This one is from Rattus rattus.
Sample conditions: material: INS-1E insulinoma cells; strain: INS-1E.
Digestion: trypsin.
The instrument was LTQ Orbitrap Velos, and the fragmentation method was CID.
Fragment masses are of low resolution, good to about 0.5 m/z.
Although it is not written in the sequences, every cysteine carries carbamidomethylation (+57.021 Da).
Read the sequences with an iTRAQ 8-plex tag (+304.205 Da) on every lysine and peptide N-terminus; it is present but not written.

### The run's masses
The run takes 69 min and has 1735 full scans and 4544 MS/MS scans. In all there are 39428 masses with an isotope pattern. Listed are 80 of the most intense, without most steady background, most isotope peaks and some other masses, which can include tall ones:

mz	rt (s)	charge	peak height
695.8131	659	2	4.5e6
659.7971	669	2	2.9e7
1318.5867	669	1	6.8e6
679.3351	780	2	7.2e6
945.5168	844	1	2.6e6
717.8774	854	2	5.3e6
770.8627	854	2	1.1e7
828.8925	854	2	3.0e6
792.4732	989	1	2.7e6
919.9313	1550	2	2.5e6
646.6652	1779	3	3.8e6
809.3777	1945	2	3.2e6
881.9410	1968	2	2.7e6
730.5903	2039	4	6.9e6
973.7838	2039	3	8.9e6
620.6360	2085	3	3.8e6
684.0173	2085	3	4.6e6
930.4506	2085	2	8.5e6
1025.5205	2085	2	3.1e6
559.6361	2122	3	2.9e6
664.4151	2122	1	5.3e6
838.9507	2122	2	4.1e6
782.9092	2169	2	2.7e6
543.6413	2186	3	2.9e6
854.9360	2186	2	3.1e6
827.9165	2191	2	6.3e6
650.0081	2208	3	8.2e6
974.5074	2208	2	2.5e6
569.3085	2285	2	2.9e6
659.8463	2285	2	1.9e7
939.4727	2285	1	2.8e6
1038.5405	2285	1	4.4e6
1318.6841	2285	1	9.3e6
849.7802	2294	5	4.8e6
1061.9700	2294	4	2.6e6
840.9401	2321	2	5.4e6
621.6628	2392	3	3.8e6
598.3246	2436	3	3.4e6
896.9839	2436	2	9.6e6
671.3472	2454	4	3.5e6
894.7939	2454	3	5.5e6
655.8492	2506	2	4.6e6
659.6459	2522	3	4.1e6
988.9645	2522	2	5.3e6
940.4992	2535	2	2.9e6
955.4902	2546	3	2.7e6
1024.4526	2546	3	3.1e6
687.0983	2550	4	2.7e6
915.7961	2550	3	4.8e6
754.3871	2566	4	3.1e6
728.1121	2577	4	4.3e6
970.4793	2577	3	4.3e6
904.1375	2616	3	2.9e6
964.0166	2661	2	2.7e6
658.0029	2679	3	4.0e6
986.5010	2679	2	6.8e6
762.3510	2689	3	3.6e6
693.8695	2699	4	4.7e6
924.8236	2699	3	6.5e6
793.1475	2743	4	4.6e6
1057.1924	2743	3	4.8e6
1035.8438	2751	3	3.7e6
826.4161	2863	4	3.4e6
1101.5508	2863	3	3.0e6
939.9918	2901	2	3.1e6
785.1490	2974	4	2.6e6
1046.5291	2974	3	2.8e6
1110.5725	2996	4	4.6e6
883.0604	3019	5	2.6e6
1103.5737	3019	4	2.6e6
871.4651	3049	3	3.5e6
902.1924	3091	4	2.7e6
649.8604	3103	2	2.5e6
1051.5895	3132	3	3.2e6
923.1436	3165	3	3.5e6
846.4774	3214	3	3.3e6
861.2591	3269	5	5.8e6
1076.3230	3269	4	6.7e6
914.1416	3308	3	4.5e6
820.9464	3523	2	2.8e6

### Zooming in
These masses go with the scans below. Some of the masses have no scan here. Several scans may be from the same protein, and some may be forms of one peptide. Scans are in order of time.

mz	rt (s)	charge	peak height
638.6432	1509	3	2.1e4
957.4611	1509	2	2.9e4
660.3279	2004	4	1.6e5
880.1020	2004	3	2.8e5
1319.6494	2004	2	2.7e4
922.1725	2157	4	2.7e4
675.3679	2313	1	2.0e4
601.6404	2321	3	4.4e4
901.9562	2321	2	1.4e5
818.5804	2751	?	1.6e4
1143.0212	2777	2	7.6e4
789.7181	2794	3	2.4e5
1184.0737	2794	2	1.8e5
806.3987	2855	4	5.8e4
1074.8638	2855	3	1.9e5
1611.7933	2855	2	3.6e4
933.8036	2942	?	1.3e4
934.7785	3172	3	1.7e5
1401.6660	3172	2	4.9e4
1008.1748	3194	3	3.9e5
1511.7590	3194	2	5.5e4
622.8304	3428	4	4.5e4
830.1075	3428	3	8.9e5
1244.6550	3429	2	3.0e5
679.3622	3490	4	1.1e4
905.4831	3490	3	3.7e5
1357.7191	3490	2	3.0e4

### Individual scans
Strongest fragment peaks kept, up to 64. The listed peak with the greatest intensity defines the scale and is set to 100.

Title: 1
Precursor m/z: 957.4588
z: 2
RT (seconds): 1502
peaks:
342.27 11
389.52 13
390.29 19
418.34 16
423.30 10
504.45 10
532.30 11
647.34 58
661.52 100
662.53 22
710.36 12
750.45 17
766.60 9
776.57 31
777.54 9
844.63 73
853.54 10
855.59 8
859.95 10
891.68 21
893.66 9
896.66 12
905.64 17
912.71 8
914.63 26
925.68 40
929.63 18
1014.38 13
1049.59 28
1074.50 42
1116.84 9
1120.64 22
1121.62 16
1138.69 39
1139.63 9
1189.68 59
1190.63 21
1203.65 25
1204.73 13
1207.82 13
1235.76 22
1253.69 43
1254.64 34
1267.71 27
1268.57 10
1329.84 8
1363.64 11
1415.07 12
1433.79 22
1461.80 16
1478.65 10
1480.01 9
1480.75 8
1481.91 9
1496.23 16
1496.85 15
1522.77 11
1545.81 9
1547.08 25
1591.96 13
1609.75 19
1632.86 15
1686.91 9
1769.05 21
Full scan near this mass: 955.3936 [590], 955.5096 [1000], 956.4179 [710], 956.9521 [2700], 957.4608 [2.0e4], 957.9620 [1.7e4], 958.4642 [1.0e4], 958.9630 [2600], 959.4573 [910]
Matched peaks:
- 390.29: y3
- 418.34: b1
- 504.45: a2
- 647.34: b3
- 661.52: y6
- 662.53: y6 isotope
- 766.60: a4
- 776.57: y7
- 891.68: y8
- 1049.59: y10
- 1120.64: y11
- 1138.69: b8
- 1139.63: b8 isotope
- 1235.76: b9-18
- 1253.69: b9
- 1254.64: b9 isotope
- 1267.71: y12
- 1268.57: y12 isotope
- 1496.85: y14
Putative peptide: LNDM(+15.99)ASADDGTLQSR
Match confidence: 0.99
Other possibilities: n/a
From: Ran-binding protein 3 (Ranbp3, A0A8I5ZVI9, Rattus norvegicus)

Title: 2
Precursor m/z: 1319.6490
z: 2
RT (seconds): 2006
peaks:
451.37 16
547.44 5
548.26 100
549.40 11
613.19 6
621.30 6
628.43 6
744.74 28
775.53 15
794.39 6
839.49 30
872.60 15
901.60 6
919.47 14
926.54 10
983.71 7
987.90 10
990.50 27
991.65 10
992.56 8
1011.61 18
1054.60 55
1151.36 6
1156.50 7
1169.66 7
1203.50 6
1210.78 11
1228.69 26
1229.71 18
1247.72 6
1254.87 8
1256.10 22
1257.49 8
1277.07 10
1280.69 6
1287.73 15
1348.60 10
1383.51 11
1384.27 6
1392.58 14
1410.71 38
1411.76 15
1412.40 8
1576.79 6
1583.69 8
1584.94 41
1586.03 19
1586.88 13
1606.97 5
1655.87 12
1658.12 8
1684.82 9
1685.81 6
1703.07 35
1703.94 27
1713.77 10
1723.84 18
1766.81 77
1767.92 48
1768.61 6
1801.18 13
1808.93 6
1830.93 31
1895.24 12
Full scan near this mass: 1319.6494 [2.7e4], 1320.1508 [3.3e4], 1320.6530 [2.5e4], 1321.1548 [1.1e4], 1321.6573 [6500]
Matched peaks:
- 451.37: y1
- 548.26: y2
- 549.40: y2 isotope
- 744.74: y12^2 or y4
- 839.49: b4
- 872.60: y6
- 926.54: b5
- 1054.60: b7
- 1210.78: y10-18
- 1228.69: y10
- 1229.71: y10 isotope
- 1392.58: b10-18
- 1410.71: b10
- 1411.76: b10 isotope
- 1576.79: b12-18
- 1584.94: y13
- 1586.03: y13 isotope
- 1655.87: y14
- 1766.81: b14
- 1767.92: b14 isotope
Putative peptide: M(+15.99)EEESGAPCVPSGN(+0.98)GAPVPK
Match confidence: 0.98
Other possibilities: n/a
From: Heterogeneous nuclear ribonucleoprotein M (Hnrnpm, Q62826, Rattus norvegicus)

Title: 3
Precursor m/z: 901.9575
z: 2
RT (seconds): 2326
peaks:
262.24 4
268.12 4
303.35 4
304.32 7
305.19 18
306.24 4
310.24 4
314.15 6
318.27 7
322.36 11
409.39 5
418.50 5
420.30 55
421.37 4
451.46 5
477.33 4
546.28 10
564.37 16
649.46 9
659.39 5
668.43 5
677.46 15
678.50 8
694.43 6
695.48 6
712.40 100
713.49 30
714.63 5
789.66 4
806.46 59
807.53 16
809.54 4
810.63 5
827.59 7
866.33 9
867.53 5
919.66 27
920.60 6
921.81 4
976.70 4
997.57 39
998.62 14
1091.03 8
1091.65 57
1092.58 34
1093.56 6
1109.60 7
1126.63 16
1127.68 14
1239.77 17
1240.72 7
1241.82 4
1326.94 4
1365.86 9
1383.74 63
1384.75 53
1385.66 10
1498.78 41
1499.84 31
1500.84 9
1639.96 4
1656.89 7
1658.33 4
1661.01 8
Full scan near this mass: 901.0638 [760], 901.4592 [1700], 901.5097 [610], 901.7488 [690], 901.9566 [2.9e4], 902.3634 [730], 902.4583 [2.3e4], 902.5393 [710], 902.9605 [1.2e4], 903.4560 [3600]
Matched peaks:
- 262.24: y2
- 409.39: y3
- 420.30: b1
- 421.37: b1 isotope
- 477.33: b2
- 546.28: b3-18
- 564.37: b3
- 649.46: a4
- 659.39: b4-18
- 677.46: b4
- 678.50: b4 isotope
- 694.43: y6-18
- 712.40: y6
- 713.49: y6 isotope
- 806.46: b5
- 807.53: b5 isotope
- 809.54: y7-18
- 827.59: y7
- 919.66: b6
- 920.60: b6 isotope
- 976.70: b7
- 997.57: y9
- 998.62: y9 isotope
- 1091.65: b8
- 1092.58: b8 isotope
- 1109.60: y10-17
- 1126.63: y10
- 1127.68: y10 isotope
- 1239.77: y11
- 1240.72: y11 isotope
- 1383.74: y13
- 1384.75: y13 isotope
Putative peptide: DGSLEIGDTTTFSR
Match confidence: 0.99
Other possibilities: n/a
From: Ubiquitin-like modifier activating enzyme 7 (Uba7, A0A8I6G652, Rattus norvegicus)

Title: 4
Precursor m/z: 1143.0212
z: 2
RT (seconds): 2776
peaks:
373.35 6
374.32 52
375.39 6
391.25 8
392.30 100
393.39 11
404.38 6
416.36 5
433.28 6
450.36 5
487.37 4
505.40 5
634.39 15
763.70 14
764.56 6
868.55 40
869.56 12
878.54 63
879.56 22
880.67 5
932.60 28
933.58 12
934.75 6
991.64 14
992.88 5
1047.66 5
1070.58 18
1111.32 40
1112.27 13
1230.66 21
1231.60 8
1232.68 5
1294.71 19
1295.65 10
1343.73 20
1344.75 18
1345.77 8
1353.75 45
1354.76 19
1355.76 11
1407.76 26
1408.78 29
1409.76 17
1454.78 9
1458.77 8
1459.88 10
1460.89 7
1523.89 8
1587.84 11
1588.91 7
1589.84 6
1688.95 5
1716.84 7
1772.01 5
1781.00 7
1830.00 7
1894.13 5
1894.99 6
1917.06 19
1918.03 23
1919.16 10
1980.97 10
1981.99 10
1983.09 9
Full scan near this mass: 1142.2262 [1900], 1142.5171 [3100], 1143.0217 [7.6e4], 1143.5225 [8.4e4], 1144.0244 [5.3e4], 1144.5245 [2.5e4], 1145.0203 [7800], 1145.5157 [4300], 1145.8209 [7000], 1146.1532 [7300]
Matched peaks:
- 392.30: b1
- 393.39: b1 isotope
- 433.28: y3-17
- 450.36: y3
- 487.37: b2-18
- 505.40: b2
- 634.39: b3
- 763.70: b4
- 764.56: b4 isotope
- 878.54: b5
- 879.56: b5 isotope
- 932.60: y7
- 933.58: y7 isotope
- 991.64: b6
- 1047.66: y8
- 1294.71: y10
- 1295.65: y10 isotope
- 1353.75: b9
- 1354.76: b9 isotope
- 1407.76: y11
- 1454.78: b10
- 1523.89: b11-18
- 1688.95: b12
- 1781.00: y14
- 1894.13: y15
- 1894.99: y15 isotope
Putative peptide: SLEEDICSDTSFM(+15.99)FQR
Match confidence: 0.99
Other possibilities: n/a
From: Annexin A4 (Anxa4, P55260, Rattus norvegicus)

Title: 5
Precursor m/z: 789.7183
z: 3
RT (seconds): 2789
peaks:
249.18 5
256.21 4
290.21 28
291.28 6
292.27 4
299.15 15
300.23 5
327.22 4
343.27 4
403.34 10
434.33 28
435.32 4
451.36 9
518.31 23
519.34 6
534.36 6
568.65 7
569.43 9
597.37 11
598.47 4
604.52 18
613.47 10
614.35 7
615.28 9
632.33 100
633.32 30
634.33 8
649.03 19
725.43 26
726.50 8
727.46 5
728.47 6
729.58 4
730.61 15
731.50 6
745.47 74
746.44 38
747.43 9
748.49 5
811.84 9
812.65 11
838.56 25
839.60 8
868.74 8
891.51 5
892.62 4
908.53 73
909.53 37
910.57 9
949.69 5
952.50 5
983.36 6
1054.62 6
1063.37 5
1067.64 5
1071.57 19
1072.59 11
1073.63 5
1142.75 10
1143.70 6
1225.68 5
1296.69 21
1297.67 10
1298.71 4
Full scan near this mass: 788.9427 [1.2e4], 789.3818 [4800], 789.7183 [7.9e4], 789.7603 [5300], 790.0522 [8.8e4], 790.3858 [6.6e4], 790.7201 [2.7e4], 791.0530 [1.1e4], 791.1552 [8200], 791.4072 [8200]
Matched peaks:
- 290.21: y2
- 403.34: y3
- 434.33: b1
- 435.32: b1 isotope
- 518.31: y4
- 519.34: y4 isotope
- 569.43: a2
- 597.37: b2
- 598.47: b2 isotope
- 604.52: b8-18^2
- 613.47: b8^2
- 615.28: y5-17
- 632.33: y5
- 633.32: y5 isotope
- 649.03: b9^2
- 725.43: b3
- 726.50: b3 isotope
- 728.47: y6-17
- 730.61: b10^2
- 745.47: y6
- 746.44: y6 isotope
- 811.84: b11^2
- 838.56: b4
- 839.60: b4 isotope
- 891.51: y7-17
- 908.53: y7
- 909.53: y7 isotope
- 952.50: b5
- 1067.64: b6
- 1071.57: y8
- 1072.59: y8 isotope
- 1142.75: y9
- 1143.70: y9 isotope
- 1225.68: b8
- 1296.69: b9
- 1297.67: b9 isotope
Putative peptide: EYQLNDSAAYYLNDLDR
Match confidence: 0.99
Other possibilities: n/a
From: Guanine nucleotide-binding protein G(i) subunit alpha-1 (Gnai1, P10824, Rattus norvegicus) (or a close relative)

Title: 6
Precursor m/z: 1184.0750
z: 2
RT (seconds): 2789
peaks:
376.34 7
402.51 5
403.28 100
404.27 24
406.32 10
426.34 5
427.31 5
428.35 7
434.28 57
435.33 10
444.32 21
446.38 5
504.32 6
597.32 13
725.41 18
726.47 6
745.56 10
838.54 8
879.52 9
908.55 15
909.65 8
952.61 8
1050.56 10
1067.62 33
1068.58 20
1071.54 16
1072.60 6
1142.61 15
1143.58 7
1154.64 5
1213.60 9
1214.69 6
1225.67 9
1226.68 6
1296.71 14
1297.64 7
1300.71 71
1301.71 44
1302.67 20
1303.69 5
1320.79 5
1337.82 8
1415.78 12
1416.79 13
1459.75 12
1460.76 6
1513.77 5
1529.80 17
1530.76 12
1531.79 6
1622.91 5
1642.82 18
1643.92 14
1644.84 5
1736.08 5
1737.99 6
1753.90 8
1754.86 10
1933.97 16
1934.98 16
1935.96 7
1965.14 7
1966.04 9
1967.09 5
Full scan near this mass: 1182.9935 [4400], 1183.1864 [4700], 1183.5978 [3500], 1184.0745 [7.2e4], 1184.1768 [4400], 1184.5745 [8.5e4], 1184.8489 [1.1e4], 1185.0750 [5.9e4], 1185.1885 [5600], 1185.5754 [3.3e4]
The same neutral mass as scan 5, at another charge and at about the same time. The peaks in common include that scan's b6, b8, b9, y3, y6, y7, y8 and y9.
Matched peaks:
- 403.28: y3
- 404.27: y3 isotope
- 406.32: a1
- 434.28: b1
- 435.33: b1 isotope
- 597.32: b2
- 725.41: b3
- 726.47: b3 isotope
- 745.56: y6
- 838.54: b4
- 908.55: y7
- 909.65: y7 isotope
- 952.61: b5
- 1050.56: b6-17
- 1067.62: b6
- 1068.58: b6 isotope
- 1071.54: y8
- 1072.60: y8 isotope
- 1142.61: y9
- 1143.58: y9 isotope
- 1154.64: b7
- 1213.60: y10
- 1214.69: y10 isotope
- 1225.67: b8
- 1226.68: b8 isotope
- 1296.71: b9
- 1297.64: b9 isotope
- 1300.71: y11
- 1301.71: y11 isotope
- 1415.78: y12
- 1416.79: y12 isotope
- 1459.75: b10
- 1460.76: b10 isotope
- 1529.80: y13
- 1530.76: y13 isotope
- 1622.91: b11
- 1642.82: y14
- 1643.92: y14 isotope
- 1736.08: b12
- 1753.90: y15-17
- 1754.86: y15-17 isotope
- 1933.97: y16
- 1934.98: y16 isotope
- 1965.14: b14
- 1966.04: b14 isotope
Putative peptide: EYQLNDSAAYYLNDLDR
Match confidence: 0.99
Other possibilities: n/a
From: Guanine nucleotide-binding protein G(i) subunit alpha-1 (Gnai1, P10824, Rattus norvegicus) (or a close relative)

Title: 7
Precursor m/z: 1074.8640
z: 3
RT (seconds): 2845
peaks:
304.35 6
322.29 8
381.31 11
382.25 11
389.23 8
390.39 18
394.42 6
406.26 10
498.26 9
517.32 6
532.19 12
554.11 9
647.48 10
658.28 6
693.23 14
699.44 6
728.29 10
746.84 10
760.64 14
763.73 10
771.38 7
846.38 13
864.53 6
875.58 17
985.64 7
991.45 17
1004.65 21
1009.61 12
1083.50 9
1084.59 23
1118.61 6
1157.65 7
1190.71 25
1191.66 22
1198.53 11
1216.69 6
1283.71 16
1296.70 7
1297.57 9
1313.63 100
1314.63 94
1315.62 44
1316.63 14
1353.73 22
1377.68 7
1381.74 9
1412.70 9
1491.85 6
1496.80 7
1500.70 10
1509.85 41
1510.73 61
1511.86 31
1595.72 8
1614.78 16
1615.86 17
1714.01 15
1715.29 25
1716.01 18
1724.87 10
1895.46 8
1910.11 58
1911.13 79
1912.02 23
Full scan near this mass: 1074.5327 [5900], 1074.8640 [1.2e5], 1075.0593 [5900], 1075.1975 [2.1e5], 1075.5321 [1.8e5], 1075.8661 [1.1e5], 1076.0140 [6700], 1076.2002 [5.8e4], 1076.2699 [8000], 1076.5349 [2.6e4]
Matched peaks:
- 390.39: a1
- 699.44: y6-18
- 846.38: y7
- 875.58: b5
- 1004.65: b6
- 1190.71: b8
- 1191.66: b8 isotope
- 1198.53: y11-18
- 1216.69: y11
- 1296.70: y12-17
- 1313.63: y12
- 1314.63: y12 isotope
- 1353.73: b9
- 1412.70: y13
- 1491.85: y14-18
- 1500.70: b10
- 1509.85: y14
- 1614.78: b11
- 1615.86: b11 isotope
- 1714.01: b12
- 1910.11: b14
- 1911.13: b14 isotope
Putative peptide: LLSQEEGEYFNVPVPPEGSEGNEELR
Match confidence: 0.90
Other possibilities: n/a
From: Protein kinase C beta type (Prkcb, P68403, Rattus norvegicus)

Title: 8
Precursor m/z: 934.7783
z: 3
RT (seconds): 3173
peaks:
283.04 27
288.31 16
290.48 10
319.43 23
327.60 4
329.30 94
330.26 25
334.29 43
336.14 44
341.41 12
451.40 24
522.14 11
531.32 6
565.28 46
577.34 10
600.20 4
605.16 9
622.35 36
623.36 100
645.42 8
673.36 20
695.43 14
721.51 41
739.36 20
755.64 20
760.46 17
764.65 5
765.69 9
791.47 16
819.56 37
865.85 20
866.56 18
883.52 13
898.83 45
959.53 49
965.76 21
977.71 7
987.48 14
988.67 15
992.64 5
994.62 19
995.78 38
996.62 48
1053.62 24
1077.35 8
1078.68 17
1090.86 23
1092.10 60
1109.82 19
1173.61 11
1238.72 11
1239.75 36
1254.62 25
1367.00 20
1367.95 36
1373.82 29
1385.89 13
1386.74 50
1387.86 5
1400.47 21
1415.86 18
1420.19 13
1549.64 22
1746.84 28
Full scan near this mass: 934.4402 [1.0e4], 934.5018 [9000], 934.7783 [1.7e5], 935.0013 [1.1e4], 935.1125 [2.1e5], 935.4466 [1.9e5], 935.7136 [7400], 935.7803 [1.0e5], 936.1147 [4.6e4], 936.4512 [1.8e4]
Matched peaks:
- 288.31: y2
- 451.40: y3
- 565.28: y4
- 622.35: y5
- 721.51: y6
- 994.62: y9
- 1090.86: b16^2
- 1238.72: b8
- 1254.62: y11
Putative peptide: FQLEDDGEFYM(+15.99)IGSEVGNYLR
Match confidence: 0.99
Other possibilities: n/a
From: SWI/SNF-related matrix-associated actin-dependent regulator of chromatin subfamily B member 1 (Smarcb1, A0ABK0KYM1, Rattus norvegicus)

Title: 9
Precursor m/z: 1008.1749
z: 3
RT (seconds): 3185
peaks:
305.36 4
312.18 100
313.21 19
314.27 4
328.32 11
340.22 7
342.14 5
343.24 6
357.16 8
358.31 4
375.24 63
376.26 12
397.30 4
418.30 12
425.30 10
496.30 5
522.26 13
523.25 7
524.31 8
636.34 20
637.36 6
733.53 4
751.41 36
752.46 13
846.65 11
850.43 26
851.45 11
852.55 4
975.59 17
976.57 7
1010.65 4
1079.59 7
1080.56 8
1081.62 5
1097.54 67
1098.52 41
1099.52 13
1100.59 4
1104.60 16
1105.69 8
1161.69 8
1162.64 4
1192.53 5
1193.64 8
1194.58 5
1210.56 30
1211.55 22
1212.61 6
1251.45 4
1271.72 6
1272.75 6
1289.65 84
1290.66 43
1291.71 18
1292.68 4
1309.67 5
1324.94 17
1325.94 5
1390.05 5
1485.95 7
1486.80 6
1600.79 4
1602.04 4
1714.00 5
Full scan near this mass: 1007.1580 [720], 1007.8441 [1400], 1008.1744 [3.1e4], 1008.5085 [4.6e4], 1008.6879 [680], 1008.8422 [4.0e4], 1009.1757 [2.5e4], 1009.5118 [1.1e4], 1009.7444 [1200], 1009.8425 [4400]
Matched peaks:
- 357.16: y3-18
- 375.24: y3
- 376.26: y3 isotope
- 418.30: b1
- 522.26: y4
- 636.34: y5
- 637.36: y5 isotope
- 733.53: b5
- 751.41: y6
- 752.46: y6 isotope
- 846.65: b6
- 850.43: y7
- 851.45: y7 isotope
- 975.59: b7
- 976.57: b7 isotope
- 1097.54: y9
- 1098.52: y9 isotope
- 1104.60: b8
- 1105.69: b8 isotope
- 1161.69: b9
- 1162.64: b9 isotope
- 1192.53: y10-18
- 1210.56: y10
- 1211.55: y10 isotope
- 1271.72: b10-18
- 1289.65: b10
- 1290.66: b10 isotope
- 1309.67: y11
- 1324.94: b22^2
- 1485.95: b12
- 1486.80: b12 isotope
- 1600.79: b13
- 1714.00: b14
Putative peptide: ISNGGLEEGQPVDLVLSCVDNFEAR
Match confidence: 0.50
Other possibilities: LSNGGLEEGQPVDLVLSCVDNFEAR [0.50]
From: Ubiquitin-like modifier-activating enzyme 5 (Uba5, Q5M7A4, Rattus norvegicus)

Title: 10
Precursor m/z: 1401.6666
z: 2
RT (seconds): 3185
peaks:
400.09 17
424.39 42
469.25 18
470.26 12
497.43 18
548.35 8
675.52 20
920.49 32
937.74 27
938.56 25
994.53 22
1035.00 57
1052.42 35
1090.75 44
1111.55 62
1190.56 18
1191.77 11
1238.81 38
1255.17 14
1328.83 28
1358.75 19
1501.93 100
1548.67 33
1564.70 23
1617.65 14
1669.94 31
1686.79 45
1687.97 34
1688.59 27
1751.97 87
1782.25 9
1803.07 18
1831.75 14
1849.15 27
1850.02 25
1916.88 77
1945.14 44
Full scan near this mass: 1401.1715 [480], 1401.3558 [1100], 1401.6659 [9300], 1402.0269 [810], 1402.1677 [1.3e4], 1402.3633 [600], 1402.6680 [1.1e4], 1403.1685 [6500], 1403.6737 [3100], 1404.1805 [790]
Matched peaks:
- 424.39: a1
- 548.35: y4-17
- 675.52: b3-18
- 920.49: b5-17 or y8-17
- 937.74: y8 or b5
- 994.53: y9
- 1052.42: b6
- 1238.81: b8
- 1548.67: b10
- 1564.70: y13
Putative peptide: FQLEDDGEFYM(+15.99)IGSEVGNYLR
Match confidence: 0.90
Other possibilities: n/a
From: SWI/SNF-related matrix-associated actin-dependent regulator of chromatin subfamily B member 1 (Smarcb1, A0ABK0KYM1, Rattus norvegicus)

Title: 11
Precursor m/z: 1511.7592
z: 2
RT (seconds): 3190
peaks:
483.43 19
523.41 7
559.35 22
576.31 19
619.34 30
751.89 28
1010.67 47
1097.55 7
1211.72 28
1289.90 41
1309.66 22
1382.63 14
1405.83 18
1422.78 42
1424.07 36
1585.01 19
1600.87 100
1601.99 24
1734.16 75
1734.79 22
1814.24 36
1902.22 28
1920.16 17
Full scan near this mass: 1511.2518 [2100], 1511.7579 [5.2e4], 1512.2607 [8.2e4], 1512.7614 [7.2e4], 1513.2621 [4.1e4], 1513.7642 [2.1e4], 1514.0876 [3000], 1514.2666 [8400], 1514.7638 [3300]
Matched peaks:
- 619.34: b3
- 1010.67: y8
- 1097.55: y9
- 1289.90: b10
- 1309.66: y11
- 1405.83: y12-17
- 1422.78: y12
- 1600.87: b13
- 1601.99: b13 isotope
- 1734.16: y15
Putative peptide: ISNGGLEEGQPVDLVLSCVDNFEAR
Match confidence: 0.45
Other possibilities: LSNGGLEEGQPVDLVLSCVDNFEAR [0.45]
From: Ubiquitin-like modifier-activating enzyme 5 (Uba5, Q5M7A4, Rattus norvegicus)

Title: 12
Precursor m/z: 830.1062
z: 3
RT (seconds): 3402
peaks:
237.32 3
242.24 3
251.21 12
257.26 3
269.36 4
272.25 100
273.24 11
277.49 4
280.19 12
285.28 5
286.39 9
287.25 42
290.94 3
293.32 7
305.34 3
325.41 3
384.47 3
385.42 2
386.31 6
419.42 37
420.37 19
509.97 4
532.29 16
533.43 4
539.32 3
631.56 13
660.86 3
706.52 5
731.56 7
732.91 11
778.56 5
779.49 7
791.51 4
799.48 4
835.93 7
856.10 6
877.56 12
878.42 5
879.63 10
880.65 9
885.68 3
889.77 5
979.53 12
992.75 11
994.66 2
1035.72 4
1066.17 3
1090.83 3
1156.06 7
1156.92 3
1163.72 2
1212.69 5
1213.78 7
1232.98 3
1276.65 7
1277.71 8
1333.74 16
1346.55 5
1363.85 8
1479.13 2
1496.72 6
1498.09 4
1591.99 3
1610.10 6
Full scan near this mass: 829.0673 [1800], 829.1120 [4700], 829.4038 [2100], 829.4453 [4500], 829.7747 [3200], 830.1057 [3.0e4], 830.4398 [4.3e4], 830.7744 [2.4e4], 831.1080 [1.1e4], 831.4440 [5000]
Matched peaks:
- 272.25: y2
- 419.42: y3
- 532.29: y4
- 533.43: y4 isotope
- 631.56: y5
- 877.56: b6
- 878.42: b6 isotope
- 879.63: y7
- 992.75: y8
- 1163.72: b9
- 1212.69: y10
- 1276.65: b10
- 1333.74: b11
- 1496.72: b12
- 1591.99: b13-18
Putative peptide: DTDAAVGDNIGYITFVLFPR
Match confidence: 0.99
Other possibilities: n/a
From: Actin-related protein 2/3 complex subunit 2 (Arpc2, P85970, Rattus norvegicus)

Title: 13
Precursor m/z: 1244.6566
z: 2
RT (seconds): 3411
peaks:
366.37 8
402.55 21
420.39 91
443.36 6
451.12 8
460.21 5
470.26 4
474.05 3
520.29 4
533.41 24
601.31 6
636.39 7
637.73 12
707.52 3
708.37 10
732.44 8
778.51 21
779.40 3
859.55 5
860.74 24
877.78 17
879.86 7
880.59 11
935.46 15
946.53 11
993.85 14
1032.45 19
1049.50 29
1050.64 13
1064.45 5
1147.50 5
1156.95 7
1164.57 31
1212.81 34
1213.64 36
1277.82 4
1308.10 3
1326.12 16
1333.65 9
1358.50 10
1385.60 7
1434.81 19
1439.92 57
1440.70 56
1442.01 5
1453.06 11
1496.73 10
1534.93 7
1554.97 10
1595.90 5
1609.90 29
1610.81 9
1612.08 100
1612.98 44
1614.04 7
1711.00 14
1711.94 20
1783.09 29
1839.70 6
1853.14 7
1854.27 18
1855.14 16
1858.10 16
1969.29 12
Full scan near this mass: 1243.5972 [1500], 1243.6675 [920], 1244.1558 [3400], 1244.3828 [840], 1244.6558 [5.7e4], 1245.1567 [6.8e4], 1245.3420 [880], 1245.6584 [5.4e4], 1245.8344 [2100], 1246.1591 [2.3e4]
The same neutral mass as scan 12, in a different charge state and at about the same time. Recurring here: scan 12's b6, b11, b12 and y10.
Matched peaks:
- 420.39: b1
- 636.39: b3
- 707.52: b4
- 778.51: b5 or y6
- 859.55: b6-18
- 877.78: b6
- 1049.50: b8
- 1050.64: b8 isotope
- 1212.81: y10
- 1333.65: b11
- 1439.92: y12
- 1496.73: b12
- 1554.97: y13
- 1609.90: b13
- 1610.81: b13 isotope
- 1612.08: y14
- 1612.98: y14 isotope
- 1711.00: y15 or b14
- 1853.14: y17
- 1858.10: b15
Putative peptide: DTDAAVGDNIGYITFVLFPR
Match confidence: 0.99
Other possibilities: n/a
From: Actin-related protein 2/3 complex subunit 2 (Arpc2, P85970, Rattus norvegicus)

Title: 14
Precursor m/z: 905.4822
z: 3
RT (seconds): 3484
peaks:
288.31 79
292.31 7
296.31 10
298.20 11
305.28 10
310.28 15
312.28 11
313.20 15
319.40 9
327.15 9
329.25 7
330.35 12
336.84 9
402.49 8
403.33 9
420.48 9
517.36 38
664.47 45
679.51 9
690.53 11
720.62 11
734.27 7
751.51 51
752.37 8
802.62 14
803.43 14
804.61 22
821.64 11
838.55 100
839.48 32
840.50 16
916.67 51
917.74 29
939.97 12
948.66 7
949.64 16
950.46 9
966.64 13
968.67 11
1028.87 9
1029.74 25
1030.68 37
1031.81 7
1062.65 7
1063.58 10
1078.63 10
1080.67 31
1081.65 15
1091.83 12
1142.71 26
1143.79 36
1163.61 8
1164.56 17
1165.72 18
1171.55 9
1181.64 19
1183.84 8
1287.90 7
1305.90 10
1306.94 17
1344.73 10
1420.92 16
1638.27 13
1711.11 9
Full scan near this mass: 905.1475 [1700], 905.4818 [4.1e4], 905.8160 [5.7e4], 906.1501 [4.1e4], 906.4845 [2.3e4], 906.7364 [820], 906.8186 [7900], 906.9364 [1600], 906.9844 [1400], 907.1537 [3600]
Matched peaks:
- 288.31: y2
- 310.28: b3^2
- 402.49: y3 or b5^2
- 517.36: y4
- 664.47: y5
- 690.53: b4
- 751.51: y6
- 752.37: y6 isotope
- 838.55: y7
- 839.48: y7 isotope
- 916.67: b6
- 917.74: b6 isotope
- 949.64: y8-17
- 950.46: y8-17 isotope
- 966.64: y8
- 1029.74: b7
- 1062.65: y9-18
- 1063.58: y9-17
- 1080.67: y9
- 1081.65: y9 isotope
- 1142.71: b8
- 1163.61: y10-18
- 1181.64: y10
- 1287.90: b9-18
- 1305.90: b9
- 1420.92: b10
Putative peptide: DAQALLLLYDITNQSSFDNIR
Match confidence: 0.99
Other possibilities: n/a
From: small monomeric GTPase (Rab37, A0A8I6ALE4, Rattus norvegicus)

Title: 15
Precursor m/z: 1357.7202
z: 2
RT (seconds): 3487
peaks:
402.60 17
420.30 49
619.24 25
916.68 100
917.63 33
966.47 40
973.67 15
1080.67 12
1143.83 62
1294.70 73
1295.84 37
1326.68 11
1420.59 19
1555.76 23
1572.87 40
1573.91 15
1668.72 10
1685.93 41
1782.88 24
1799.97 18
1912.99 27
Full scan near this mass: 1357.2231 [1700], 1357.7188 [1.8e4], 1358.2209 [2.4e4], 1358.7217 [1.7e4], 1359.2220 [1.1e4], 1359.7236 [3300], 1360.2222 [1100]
Same neutral mass as scan 14, in a different charge state and at about the same time. Recurring here: scan 14's b6, b10, y8 and y9.
Matched peaks:
- 402.60: y3
- 420.30: b1
- 619.24: b3
- 916.68: b6
- 917.63: b6 isotope
- 966.47: y8
- 1080.67: y9
- 1294.70: y11
- 1295.84: y11 isotope
- 1420.59: b10
- 1555.76: y13-17
- 1572.87: y13
- 1573.91: y13 isotope
- 1668.72: y14-17
- 1685.93: y14
Putative peptide: DAQALLLLYDITNQSSFDNIR
Match confidence: 0.90
Other possibilities: n/a
From: small monomeric GTPase (Rab37, A0A8I6ALE4, Rattus norvegicus)

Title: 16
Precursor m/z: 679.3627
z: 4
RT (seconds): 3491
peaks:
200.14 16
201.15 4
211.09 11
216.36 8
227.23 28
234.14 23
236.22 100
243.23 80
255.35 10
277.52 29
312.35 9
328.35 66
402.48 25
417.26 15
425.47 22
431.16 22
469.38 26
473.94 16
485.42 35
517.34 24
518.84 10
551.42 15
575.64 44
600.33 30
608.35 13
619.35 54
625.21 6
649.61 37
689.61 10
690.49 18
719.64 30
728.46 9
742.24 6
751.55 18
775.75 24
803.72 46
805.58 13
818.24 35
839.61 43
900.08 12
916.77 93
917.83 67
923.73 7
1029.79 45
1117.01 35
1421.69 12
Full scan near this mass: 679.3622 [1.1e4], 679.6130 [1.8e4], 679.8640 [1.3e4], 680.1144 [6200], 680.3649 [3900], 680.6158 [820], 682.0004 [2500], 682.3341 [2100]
Same neutral mass as scan 14, in a different charge state and at about the same time. Shared peaks include scan 14's b4, b6, b7, y4 and y6.
Matched peaks:
- 402.48: y3
- 517.34: y4
- 619.35: b3
- 690.49: b4
- 751.55: y6
- 803.72: b5
- 818.24: b12^2
- 900.08: y15^2
- 916.77: b6
- 917.83: b6 isotope
- 1029.79: b7
Putative peptide: DAQALLLLYDITNQSSFDNIR
Match confidence: 0.90
Other possibilities: n/a
From: small monomeric GTPase (Rab37, A0A8I6ALE4, Rattus norvegicus)

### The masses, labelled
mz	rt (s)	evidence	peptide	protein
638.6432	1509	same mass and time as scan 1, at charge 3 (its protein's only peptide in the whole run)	LNDM(+15.99)ASADDGTLQSR	Ranbp3 (rests on one peptide)
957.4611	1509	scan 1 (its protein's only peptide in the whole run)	LNDM(+15.99)ASADDGTLQSR	Ranbp3 (rests on one peptide)
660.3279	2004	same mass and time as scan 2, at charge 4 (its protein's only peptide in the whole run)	M(+15.99)EEESGAPCVPSGN(+0.98)GAPVPK	Hnrnpm (rests on one peptide)
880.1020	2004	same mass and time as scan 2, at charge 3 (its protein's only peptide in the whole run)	M(+15.99)EEESGAPCVPSGN(+0.98)GAPVPK	Hnrnpm (rests on one peptide)
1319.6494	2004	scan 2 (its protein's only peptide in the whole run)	M(+15.99)EEESGAPCVPSGN(+0.98)GAPVPK	Hnrnpm (rests on one peptide)
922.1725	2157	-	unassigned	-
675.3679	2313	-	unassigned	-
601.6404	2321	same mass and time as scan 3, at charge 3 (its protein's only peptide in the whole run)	DGSLEIGDTTTFSR	Uba7 (rests on one peptide)
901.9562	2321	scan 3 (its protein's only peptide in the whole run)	DGSLEIGDTTTFSR	Uba7 (rests on one peptide)
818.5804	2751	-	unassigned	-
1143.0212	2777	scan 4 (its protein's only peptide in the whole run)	SLEEDICSDTSFM(+15.99)FQR	Anxa4 (rests on one peptide)
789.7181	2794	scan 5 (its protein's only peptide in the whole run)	EYQLNDSAAYYLNDLDR	Gnai1 (or a close relative) (rests on one peptide)
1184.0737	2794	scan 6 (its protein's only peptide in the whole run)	EYQLNDSAAYYLNDLDR	Gnai1 (or a close relative) (rests on one peptide)
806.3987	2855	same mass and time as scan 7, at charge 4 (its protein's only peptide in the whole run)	LLSQEEGEYFNVPVPPEGSEGNEELR	Prkcb (rests on one peptide)
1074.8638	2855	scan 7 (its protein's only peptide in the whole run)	LLSQEEGEYFNVPVPPEGSEGNEELR	Prkcb (rests on one peptide)
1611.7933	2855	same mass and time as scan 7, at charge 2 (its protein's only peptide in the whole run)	LLSQEEGEYFNVPVPPEGSEGNEELR	Prkcb (rests on one peptide)
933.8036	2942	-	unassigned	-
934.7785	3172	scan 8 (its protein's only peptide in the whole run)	FQLEDDGEFYM(+15.99)IGSEVGNYLR	Smarcb1 (rests on one peptide)
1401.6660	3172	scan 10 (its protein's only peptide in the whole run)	FQLEDDGEFYM(+15.99)IGSEVGNYLR	Smarcb1 (rests on one peptide)
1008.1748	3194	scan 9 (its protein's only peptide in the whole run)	ISNGGLEEGQPVDLVLSCVDNFEAR (I or L uncertain)	Uba5 (rests on one peptide)
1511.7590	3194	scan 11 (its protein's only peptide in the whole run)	ISNGGLEEGQPVDLVLSCVDNFEAR (I or L uncertain)	Uba5 (rests on one peptide)
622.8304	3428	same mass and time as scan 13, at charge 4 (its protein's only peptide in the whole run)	DTDAAVGDNIGYITFVLFPR	Arpc2 (rests on one peptide)
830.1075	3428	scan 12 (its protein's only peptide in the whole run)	DTDAAVGDNIGYITFVLFPR	Arpc2 (rests on one peptide)
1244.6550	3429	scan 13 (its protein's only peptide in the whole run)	DTDAAVGDNIGYITFVLFPR	Arpc2 (rests on one peptide)
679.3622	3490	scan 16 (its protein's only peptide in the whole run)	DAQALLLLYDITNQSSFDNIR	Rab37 (rests on one peptide)
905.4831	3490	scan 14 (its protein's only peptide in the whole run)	DAQALLLLYDITNQSSFDNIR	Rab37 (rests on one peptide)
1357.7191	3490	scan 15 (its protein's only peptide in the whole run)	DAQALLLLYDITNQSSFDNIR	Rab37 (rests on one peptide)